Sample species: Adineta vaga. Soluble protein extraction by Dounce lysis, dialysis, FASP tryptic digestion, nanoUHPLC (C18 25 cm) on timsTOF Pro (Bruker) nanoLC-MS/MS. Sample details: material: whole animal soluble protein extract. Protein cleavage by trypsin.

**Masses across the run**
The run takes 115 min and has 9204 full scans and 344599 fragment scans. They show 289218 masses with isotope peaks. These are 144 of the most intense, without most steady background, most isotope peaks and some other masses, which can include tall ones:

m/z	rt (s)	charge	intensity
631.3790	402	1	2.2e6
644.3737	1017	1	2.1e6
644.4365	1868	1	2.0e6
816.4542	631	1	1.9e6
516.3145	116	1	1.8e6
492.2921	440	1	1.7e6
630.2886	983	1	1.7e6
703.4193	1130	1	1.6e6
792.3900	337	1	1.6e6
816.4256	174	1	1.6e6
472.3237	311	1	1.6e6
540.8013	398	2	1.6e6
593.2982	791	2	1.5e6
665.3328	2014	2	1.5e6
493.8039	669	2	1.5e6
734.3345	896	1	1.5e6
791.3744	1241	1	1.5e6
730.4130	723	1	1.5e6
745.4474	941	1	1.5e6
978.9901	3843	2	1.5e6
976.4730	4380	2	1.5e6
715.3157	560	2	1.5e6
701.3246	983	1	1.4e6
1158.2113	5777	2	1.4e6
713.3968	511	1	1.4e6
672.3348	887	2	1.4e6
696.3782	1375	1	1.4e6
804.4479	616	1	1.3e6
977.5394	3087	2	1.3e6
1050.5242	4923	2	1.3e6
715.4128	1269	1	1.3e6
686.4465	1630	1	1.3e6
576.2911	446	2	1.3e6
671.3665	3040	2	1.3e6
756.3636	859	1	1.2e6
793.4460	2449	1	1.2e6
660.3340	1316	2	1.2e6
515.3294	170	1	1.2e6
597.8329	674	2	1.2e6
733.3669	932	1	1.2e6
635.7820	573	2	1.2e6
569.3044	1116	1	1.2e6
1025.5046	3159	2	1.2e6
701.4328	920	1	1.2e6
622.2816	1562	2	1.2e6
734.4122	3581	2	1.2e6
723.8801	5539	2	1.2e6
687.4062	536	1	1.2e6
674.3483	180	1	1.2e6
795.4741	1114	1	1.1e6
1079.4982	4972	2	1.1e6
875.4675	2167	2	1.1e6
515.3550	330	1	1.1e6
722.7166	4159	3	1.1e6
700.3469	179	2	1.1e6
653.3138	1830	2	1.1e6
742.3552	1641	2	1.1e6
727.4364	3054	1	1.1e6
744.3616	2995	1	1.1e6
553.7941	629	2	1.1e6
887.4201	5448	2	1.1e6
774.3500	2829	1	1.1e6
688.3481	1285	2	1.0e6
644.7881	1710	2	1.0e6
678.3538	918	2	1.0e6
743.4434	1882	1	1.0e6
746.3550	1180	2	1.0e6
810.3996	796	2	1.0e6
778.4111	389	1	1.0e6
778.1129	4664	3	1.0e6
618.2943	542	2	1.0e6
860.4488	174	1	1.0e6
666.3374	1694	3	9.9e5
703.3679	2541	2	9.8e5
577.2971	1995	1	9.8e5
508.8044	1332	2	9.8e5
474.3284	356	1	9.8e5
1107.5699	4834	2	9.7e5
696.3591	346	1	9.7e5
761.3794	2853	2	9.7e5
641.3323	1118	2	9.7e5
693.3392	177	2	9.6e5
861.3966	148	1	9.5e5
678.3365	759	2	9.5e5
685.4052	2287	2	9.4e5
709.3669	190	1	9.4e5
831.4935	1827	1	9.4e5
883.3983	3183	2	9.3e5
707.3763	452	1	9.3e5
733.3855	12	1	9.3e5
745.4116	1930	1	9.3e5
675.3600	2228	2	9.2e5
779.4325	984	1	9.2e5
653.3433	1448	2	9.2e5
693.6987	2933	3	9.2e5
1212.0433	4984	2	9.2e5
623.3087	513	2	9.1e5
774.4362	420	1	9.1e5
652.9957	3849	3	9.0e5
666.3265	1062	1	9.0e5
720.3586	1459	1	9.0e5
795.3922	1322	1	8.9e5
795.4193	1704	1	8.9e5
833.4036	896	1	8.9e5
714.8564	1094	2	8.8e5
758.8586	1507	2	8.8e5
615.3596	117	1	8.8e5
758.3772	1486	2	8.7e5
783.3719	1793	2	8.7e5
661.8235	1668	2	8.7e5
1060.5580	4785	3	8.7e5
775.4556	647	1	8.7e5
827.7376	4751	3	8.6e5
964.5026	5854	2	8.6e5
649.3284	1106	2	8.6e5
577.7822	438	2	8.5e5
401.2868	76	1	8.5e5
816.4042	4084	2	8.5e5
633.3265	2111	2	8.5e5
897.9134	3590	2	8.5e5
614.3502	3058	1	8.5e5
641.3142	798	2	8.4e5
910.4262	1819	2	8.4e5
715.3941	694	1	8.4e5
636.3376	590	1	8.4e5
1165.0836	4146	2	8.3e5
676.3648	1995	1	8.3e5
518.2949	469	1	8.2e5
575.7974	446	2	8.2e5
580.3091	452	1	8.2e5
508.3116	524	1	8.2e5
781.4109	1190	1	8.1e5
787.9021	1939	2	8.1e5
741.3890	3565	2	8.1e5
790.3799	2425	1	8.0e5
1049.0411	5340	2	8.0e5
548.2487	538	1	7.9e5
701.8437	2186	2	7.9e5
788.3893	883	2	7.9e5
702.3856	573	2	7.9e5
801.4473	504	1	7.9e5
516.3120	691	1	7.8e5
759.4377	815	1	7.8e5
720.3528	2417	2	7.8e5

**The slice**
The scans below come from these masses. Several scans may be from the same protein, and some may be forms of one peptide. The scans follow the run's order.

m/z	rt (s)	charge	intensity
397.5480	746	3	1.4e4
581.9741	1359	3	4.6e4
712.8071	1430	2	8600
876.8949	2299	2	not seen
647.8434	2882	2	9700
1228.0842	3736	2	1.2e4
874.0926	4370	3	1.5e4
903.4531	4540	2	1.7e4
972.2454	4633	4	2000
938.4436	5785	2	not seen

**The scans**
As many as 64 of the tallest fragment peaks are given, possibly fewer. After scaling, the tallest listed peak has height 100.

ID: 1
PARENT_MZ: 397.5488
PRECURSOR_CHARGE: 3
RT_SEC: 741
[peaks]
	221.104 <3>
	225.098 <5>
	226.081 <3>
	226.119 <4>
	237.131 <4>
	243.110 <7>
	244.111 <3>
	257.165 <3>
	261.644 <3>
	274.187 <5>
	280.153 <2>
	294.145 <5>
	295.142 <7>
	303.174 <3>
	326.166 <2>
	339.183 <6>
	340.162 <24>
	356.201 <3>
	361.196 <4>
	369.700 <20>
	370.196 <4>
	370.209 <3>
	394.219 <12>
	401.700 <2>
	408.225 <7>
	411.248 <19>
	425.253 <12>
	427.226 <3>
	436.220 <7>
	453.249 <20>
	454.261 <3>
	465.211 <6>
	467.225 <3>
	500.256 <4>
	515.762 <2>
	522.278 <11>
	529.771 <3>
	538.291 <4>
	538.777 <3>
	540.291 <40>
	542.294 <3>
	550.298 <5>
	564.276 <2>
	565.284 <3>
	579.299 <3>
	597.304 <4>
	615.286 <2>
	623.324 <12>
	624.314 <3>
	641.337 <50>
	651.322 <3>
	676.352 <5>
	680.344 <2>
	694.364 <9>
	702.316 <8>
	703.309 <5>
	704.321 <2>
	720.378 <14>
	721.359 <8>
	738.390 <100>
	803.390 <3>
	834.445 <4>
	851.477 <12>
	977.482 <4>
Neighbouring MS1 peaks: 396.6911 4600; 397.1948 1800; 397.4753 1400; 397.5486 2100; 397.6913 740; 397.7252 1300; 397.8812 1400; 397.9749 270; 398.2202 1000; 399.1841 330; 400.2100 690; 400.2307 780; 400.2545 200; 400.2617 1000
Matched peaks: {"b2": 226.119, "int QN": 243.110, "y2-17": 257.165, "y4-18(2+)": 261.644, "y2": 274.187, "b3": 340.162, "y6(2+)": 369.700, "y3-17": 394.219, "y3": 411.248, "a4": 425.253, "b4-17": 436.220, "b4": 453.249, "int PTEH": 465.211, "int TEHV": 467.225, "b9-17(2+)": 500.256, "y4-18": 522.278, "y9-18(2+)": 538.291, "y9-17(2+)": 538.777, "y4": 540.291, "b5": 550.298, "int PTEHV": 564.276, "y5-18": 623.324, "y5-17": 624.314, "y5": 641.337, "y6-18": 720.378, "y6-17": 721.359, "y6": 738.390, "y7-17": 834.445, "y7": 851.477}
Putative IDs:
1. PQNIPTEHVR [99%]

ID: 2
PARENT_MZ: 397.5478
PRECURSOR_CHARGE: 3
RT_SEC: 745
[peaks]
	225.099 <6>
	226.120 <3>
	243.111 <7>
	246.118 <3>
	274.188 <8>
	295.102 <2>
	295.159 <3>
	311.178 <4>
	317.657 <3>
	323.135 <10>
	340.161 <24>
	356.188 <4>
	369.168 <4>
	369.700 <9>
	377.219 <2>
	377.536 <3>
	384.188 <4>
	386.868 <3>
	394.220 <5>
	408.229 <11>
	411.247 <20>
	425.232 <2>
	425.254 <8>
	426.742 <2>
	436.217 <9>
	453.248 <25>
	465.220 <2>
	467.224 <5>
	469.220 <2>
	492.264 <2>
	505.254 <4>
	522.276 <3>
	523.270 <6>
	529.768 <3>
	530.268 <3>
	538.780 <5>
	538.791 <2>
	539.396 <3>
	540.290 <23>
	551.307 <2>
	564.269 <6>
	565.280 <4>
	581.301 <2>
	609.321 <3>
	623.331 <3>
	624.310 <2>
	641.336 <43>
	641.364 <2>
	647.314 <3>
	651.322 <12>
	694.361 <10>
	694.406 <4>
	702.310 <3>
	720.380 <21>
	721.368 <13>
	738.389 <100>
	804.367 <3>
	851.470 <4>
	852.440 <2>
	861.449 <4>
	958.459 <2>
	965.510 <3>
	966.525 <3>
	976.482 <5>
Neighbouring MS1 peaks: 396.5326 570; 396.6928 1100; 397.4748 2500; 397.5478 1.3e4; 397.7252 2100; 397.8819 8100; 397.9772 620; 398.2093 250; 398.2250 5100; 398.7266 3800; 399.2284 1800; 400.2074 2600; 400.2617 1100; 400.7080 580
Same precursor as scan 1 and at about the same time. The peaks in common include that scan's b4, y2, y3, y4, y5, y6, y6(2+) and y7.
Matched peaks: {"b2": 226.120, "int QN": 243.111, "y2": 274.188, "b3-17": 323.135, "b3": 340.161, "y6(2+)": 369.700, "y3-17": 394.220, "y3": 411.247, "a4": 425.254, "b4-17": 436.217, "b4": 453.248, "int TEHV": 467.224, "y4-18": 522.276, "y4-17": 523.270, "y9-17(2+)": 538.780, "y4": 540.290, "y5-18": 623.331, "y5-17": 624.310, "y5": 641.336, "y6-18": 720.380, "y6-17": 721.368, "y6": 738.389, "y7": 851.470, "y8": 965.510}
Putative IDs:
1. PQNIPTEHVR [99%]

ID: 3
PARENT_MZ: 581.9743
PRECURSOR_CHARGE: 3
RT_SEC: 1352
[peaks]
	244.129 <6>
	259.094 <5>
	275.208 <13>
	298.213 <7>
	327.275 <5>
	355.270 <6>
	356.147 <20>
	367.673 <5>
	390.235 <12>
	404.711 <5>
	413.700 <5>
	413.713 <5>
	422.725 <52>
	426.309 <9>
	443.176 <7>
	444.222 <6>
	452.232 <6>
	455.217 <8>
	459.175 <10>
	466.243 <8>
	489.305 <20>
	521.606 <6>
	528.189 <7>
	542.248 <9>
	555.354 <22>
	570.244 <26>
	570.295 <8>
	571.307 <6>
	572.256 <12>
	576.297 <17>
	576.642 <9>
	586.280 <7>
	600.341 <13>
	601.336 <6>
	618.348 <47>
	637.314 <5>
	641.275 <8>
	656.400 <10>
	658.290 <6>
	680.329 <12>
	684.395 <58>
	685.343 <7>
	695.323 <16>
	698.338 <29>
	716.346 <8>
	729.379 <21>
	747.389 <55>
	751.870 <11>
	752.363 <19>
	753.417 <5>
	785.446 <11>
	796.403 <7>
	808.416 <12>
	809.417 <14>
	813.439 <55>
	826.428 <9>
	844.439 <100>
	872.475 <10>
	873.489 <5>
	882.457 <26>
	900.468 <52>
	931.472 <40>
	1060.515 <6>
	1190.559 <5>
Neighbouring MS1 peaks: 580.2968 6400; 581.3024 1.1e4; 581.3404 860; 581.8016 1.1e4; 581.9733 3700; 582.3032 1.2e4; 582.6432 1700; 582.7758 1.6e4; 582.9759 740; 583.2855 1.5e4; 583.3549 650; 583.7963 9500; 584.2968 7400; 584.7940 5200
Matched peaks: none
Putative IDs: not identified

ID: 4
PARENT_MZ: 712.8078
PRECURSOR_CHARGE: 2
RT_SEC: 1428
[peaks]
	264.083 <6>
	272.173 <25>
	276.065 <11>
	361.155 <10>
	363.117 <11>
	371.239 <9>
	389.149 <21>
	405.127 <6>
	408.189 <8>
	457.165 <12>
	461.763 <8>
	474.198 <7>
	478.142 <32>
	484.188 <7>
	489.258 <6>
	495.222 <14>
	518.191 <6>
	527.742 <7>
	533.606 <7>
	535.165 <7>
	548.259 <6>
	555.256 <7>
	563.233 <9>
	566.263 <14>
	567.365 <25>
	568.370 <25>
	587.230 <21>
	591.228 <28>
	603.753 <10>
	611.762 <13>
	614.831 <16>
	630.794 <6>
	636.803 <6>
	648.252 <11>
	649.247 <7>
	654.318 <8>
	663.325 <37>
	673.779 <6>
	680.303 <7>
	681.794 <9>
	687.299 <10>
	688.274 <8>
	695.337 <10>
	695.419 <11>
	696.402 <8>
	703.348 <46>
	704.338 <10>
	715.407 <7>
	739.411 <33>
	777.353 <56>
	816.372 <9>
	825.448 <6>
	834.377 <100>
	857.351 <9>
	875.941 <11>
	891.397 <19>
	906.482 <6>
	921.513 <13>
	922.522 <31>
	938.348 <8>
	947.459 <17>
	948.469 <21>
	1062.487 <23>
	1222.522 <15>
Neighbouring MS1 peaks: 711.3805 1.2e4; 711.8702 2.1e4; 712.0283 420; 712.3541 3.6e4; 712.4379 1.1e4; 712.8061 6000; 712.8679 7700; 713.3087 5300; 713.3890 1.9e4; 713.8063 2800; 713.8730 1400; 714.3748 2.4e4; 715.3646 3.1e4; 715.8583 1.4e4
Matched peaks: {"b3": 363.117, "int C[Carbamidomethyl]DL": 389.149, "y3": 408.189, "b4": 478.142, "y4": 495.222, "y5-18": 548.259, "a5": 563.233, "y5": 566.263, "b5": 591.228, "y11(2+)": 611.762, "b6": 648.252, "y6": 680.303, "y7": 777.353, "y8-18": 816.372, "y8": 834.377, "y9": 947.459, "y10": 1062.487, "y11": 1222.522}
Putative IDs:
1. AMC[Carbamidomethyl]DLGPNASC[Carbamidomethyl]TK [99%]

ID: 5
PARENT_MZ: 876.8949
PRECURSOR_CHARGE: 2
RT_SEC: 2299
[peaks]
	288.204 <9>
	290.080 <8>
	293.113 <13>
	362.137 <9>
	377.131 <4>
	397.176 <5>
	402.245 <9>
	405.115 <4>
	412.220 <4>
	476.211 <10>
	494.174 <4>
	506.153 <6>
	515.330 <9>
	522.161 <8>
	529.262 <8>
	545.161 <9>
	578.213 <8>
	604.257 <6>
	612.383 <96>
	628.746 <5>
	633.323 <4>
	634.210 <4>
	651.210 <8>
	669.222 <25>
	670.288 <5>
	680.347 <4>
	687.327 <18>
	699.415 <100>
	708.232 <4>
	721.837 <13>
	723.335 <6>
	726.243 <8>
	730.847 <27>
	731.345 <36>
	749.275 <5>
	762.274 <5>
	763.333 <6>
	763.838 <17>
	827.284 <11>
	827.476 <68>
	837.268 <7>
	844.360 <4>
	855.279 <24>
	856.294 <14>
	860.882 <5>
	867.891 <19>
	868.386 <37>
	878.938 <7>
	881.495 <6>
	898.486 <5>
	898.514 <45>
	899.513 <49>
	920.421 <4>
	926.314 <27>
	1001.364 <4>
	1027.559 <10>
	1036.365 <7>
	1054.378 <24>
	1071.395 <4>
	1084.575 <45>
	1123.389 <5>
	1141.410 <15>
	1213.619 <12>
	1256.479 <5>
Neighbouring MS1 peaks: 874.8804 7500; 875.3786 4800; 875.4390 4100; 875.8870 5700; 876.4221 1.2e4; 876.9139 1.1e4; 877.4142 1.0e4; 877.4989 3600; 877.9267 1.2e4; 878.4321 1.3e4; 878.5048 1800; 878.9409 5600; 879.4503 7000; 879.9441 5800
Matched peaks: {"y2": 288.204, "int C[Carbamidomethyl]E": 290.080, "b2": 293.113, "b3-18": 362.137, "y3": 402.245, "int SPIN": 412.220, "int ESC[Carbamidomethyl]E": 506.153, "y4": 515.330, "b4-18": 522.161, "y5": 612.383, "b5-18": 651.210, "b5": 669.222, "y12(2+)": 687.327, "y6": 699.415, "b6-18": 708.232, "y13-18(2+)": 721.837, "b6": 726.243, "y13(2+)": 730.847, "y13(2+) isotope": 731.345, "a7": 827.284, "y7": 827.476, "b7-18": 837.268, "b7": 855.279, "p-18(2+)": 867.891, "p-17(2+)": 868.386, "y8-17": 881.495, "y8": 898.514, "y8 isotope": 899.513, "b8": 926.314, "y9": 1027.559, "b9-18": 1036.365, "b9": 1054.378, "y10": 1084.575, "b10-18": 1123.389, "b10": 1141.410, "y11": 1213.619}
Putative IDs:
1. YESC[Carbamidomethyl]EGEAQSPINIR [99%]

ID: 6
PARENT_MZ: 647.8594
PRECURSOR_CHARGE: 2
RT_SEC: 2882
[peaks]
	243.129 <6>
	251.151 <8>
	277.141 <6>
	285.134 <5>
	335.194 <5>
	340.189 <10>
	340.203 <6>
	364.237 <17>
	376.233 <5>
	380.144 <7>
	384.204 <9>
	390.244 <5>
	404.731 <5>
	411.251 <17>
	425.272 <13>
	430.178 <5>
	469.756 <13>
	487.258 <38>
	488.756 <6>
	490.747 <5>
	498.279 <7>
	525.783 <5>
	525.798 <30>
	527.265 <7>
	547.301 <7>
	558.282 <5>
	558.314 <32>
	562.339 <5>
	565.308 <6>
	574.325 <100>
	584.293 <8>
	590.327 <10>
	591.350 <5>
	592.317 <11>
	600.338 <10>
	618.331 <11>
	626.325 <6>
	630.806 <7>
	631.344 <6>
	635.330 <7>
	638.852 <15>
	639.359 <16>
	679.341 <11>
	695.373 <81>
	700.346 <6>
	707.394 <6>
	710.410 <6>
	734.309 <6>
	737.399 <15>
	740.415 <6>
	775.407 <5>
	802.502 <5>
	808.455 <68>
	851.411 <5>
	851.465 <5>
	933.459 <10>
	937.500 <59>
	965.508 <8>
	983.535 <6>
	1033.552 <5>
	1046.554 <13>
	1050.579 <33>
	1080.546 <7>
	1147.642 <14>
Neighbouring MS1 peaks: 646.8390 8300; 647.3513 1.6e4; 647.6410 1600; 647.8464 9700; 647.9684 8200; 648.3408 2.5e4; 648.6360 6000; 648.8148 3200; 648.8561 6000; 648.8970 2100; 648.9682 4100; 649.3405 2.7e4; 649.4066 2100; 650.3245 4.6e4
Matched peaks: none
Putative IDs: unassigned

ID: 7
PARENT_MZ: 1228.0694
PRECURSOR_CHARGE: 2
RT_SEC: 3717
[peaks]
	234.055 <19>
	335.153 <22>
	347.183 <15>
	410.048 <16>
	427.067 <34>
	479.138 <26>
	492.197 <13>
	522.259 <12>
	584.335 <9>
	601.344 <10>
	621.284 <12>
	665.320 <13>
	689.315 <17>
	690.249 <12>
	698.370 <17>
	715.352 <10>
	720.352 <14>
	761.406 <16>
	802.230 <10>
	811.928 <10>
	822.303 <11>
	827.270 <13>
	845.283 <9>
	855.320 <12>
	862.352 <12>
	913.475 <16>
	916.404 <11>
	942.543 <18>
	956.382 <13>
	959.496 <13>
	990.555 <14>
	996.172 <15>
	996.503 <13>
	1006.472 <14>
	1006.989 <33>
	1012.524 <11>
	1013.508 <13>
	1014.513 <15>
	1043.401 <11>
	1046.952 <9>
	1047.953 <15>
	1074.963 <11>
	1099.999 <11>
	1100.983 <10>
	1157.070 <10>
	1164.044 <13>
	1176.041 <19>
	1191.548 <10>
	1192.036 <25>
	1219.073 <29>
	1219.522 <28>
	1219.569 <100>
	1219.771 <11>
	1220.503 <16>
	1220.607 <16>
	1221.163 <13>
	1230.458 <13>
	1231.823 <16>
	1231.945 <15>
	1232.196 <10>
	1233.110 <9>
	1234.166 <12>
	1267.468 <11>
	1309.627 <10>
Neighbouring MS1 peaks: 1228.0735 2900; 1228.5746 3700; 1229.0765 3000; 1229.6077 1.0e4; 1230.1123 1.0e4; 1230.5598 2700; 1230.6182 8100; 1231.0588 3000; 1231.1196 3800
Matched peaks: none
Putative IDs: no reliable match

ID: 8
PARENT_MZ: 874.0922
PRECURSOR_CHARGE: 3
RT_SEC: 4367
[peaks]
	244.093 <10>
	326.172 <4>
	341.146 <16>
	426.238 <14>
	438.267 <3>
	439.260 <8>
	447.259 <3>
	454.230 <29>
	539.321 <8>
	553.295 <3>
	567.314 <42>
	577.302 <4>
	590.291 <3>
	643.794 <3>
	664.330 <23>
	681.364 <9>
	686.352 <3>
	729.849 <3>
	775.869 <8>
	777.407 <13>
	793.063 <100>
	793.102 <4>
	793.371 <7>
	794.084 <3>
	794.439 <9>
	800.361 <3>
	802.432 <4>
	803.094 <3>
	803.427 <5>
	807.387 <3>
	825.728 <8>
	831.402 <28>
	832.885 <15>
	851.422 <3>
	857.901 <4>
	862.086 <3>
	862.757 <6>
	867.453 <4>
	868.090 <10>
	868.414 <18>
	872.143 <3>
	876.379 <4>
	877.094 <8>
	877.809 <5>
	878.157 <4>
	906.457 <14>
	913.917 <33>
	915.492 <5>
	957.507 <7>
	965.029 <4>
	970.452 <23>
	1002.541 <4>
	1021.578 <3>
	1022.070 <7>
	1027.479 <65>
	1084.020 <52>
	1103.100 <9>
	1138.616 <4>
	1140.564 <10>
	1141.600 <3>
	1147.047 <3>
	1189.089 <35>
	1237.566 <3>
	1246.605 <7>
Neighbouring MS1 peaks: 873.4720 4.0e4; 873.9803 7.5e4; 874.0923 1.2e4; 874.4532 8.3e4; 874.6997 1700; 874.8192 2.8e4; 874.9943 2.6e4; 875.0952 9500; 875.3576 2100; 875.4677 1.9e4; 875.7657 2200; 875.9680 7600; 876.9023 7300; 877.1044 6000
Matched peaks: {"b3": 244.093, "int DPI": 326.172, "b4": 341.146, "a5": 426.238, "b5": 454.230, "a6": 539.321, "b6": 567.314, "b7-17": 664.330, "b7": 681.364, "y20(3+)": 793.063, "b8": 794.439, "y21(3+)": 831.402, "p-18(3+)": 868.090, "p-17(3+)": 868.414, "b16(2+)": 906.457, "y15(2+)": 913.917, "y16(2+)": 970.452, "y17(2+)": 1027.479, "y18(2+)": 1084.020, "y19(2+)": 1140.564, "y20(2+)": 1189.089, "y21(2+)": 1246.605}
Putative IDs:
1. GADPILNLFNDRDEQIESM[Oxidation]GIEK [90%]

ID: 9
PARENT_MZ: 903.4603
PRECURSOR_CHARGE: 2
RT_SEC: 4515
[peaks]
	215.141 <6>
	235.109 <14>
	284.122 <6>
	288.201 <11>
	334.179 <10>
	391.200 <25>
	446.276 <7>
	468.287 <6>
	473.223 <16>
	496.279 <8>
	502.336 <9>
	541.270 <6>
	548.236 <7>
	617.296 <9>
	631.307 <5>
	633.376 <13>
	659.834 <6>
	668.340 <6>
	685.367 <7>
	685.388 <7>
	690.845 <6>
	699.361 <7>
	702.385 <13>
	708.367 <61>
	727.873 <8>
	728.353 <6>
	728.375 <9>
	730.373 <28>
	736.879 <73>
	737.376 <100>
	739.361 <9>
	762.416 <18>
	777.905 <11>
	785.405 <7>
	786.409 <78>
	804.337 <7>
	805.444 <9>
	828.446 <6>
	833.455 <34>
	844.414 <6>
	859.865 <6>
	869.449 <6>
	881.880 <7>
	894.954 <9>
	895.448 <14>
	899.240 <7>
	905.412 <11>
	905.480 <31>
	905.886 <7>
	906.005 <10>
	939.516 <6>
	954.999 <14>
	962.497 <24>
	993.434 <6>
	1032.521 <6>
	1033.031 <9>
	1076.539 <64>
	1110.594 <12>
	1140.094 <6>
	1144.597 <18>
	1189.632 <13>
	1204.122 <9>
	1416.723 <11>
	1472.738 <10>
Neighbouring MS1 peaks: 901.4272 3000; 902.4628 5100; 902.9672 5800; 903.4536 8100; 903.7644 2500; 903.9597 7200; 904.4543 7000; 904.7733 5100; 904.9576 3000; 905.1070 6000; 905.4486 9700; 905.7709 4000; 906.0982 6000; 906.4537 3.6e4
Matched peaks: {"int TL": 215.141, "b2": 235.109, "y2": 288.201, "b3": 334.179, "b4": 391.200, "y4": 502.336, "y5": 633.376, "y11(2+)": 659.834, "y12-18(2+)": 699.361, "y12(2+)": 708.367, "y13-18(2+)": 727.873, "y13-17(2+)": 728.353, "y13-18(2+) isotope": 728.375, "y13(2+)": 736.879, "y13(2+) isotope": 737.376, "y6": 762.416, "y14-17(2+)": 777.905, "y14(2+)": 786.409, "y7": 833.455, "b8": 844.414, "p-17(2+)": 894.954, "p-17(2+) isotope": 895.448, "y8": 962.497, "y13": 1472.738}
Putative IDs:
1. AYVGPQLDEAEMTLLR [99%]

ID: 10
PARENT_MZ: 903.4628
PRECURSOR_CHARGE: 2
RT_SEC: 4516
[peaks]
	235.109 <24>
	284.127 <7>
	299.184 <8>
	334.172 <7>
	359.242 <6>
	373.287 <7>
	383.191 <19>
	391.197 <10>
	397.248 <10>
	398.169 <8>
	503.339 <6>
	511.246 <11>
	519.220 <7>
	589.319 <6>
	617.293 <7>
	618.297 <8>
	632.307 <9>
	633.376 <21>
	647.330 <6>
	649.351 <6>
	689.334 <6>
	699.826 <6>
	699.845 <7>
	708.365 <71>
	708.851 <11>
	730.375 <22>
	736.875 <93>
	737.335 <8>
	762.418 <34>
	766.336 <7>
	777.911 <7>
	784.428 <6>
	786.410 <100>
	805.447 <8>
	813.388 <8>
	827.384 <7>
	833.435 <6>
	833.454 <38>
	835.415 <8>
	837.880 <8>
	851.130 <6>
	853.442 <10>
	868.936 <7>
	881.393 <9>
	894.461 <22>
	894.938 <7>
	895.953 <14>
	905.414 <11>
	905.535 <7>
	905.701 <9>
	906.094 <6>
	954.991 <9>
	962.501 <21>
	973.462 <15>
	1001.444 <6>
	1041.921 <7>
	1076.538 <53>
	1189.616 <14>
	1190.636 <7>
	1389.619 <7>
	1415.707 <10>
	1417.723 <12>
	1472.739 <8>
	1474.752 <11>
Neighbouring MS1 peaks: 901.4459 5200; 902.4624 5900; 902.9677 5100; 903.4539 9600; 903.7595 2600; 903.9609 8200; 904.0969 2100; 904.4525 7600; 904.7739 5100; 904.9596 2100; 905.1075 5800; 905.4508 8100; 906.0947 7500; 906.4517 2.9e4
Same precursor as scan 9 and at about the same time. Shared peaks include scan 9's y5, y6, y7, y8, y12(2+), y13, y13(2+) and y14(2+).
Matched peaks: {"b2": 235.109, "b3": 334.172, "b4": 391.197, "y5": 633.376, "y12-17(2+)": 699.845, "y12(2+)": 708.365, "y13(2+)": 736.875, "y6": 762.418, "y14(2+)": 786.410, "b8-17": 827.384, "y7": 833.454, "p-18(2+)": 894.461, "p-17(2+)": 894.938, "y8": 962.501, "b9": 973.462, "y12": 1415.707, "y13": 1472.739}
Putative IDs:
1. AYVGPQLDEAEMTLLR [90%]

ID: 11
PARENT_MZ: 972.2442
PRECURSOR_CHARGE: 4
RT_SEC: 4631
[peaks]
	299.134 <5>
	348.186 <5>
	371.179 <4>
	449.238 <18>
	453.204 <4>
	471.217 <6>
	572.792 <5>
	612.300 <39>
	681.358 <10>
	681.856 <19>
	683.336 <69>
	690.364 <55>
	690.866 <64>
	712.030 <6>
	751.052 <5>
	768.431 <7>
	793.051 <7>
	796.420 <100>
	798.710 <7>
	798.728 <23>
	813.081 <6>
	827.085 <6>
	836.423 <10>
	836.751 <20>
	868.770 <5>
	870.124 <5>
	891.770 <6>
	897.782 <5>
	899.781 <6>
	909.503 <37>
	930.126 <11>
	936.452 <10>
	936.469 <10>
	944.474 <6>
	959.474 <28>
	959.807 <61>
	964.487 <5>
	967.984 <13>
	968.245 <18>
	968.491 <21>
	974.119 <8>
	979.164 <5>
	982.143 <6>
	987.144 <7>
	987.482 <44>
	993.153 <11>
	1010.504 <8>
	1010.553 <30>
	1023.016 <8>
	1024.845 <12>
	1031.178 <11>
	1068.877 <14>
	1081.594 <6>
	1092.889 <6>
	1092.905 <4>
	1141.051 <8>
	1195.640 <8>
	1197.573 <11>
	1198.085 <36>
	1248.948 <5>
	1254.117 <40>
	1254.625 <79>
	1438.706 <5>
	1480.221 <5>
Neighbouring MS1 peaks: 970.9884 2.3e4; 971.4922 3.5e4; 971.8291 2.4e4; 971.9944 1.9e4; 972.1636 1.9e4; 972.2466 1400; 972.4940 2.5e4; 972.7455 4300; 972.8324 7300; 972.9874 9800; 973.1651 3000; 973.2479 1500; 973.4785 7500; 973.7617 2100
Matched peaks: none
Putative IDs: not identified

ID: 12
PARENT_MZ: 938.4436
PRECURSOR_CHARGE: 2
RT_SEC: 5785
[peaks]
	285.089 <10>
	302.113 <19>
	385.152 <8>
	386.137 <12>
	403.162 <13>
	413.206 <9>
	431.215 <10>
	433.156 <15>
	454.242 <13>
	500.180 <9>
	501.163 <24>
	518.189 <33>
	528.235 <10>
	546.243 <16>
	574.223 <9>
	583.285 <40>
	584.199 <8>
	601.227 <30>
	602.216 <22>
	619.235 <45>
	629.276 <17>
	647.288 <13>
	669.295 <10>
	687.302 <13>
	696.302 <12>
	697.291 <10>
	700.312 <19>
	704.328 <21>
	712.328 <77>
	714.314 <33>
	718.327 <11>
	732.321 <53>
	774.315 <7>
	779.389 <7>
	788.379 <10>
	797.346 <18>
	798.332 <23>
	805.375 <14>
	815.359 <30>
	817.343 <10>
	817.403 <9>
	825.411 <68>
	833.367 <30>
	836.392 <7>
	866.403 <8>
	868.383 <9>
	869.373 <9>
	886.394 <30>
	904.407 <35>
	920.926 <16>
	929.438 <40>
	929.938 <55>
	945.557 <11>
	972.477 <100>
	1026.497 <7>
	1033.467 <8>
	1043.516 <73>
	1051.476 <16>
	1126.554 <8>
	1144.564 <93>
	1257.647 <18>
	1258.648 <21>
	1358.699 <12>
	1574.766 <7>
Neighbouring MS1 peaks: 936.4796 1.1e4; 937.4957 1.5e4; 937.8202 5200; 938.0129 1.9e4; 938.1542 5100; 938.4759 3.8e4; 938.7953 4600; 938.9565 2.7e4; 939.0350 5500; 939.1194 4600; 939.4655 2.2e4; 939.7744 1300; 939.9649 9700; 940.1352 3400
Matched peaks: {"b2": 302.113, "b3-18": 385.152, "b3": 403.162, "int TDTL": 431.215, "int DTDT": 433.156, "y4": 454.242, "b4-18": 500.180, "b4": 518.189, "y5": 583.285, "b5-18": 601.227, "b5": 619.235, "a6": 704.328, "y6": 712.328, "b6-18": 714.314, "b6": 732.321, "a7": 805.375, "b7-18": 815.359, "y7": 825.411, "b7": 833.367, "y15-18(2+)": 836.392, "b8-18": 886.394, "b8": 904.407, "p-18(2+)": 929.438, "p-17(2+)": 929.938, "y8": 972.477, "y9-17": 1026.497, "b9-18": 1033.467, "y9": 1043.516, "b9": 1051.476, "y10-18": 1126.554, "y10": 1144.564, "y11": 1257.647, "y11 isotope": 1258.648, "y12": 1358.699, "y14": 1574.766}
Putative IDs:
1. WDTDTLTAFLEENLAH [99%]

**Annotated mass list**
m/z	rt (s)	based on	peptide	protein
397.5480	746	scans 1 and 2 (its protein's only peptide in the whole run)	PQNIPTEHVR	STI1 domain-containing protein (A0A814W396) (rests on one peptide)
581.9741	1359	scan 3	unassigned	-
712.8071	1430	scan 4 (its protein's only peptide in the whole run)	AMC[Carbamidomethyl]DLGPNASC[Carbamidomethyl]TK	alpha-1,2-Mannosidase (A0A814XDP1) (rests on one peptide)
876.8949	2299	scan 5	YESC[Carbamidomethyl]EGEAQSPINIR	Carbonic anhydrase (A0A816D5F8)
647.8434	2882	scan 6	unassigned	-
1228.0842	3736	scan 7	unassigned	-
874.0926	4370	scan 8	GADPILNLFNDRDEQIESM[Oxidation]GIEK	Selenoprotein F (A0A813QML2)
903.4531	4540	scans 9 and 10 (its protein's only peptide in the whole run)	AYVGPQLDEAEMTLLR	EF hand family protein (A0A814AY69) (rests on one peptide)
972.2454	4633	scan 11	unassigned	-
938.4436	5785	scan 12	WDTDTLTAFLEENLAH	Selenoprotein F (A0A813QML2)

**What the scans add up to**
- Scans 8 and 12: 2 peptides of Selenoprotein F (XAT740_LOCUS1362, A0A813QML2, Adineta ricciae). These scans cover residues 107-145 of its 145 residues.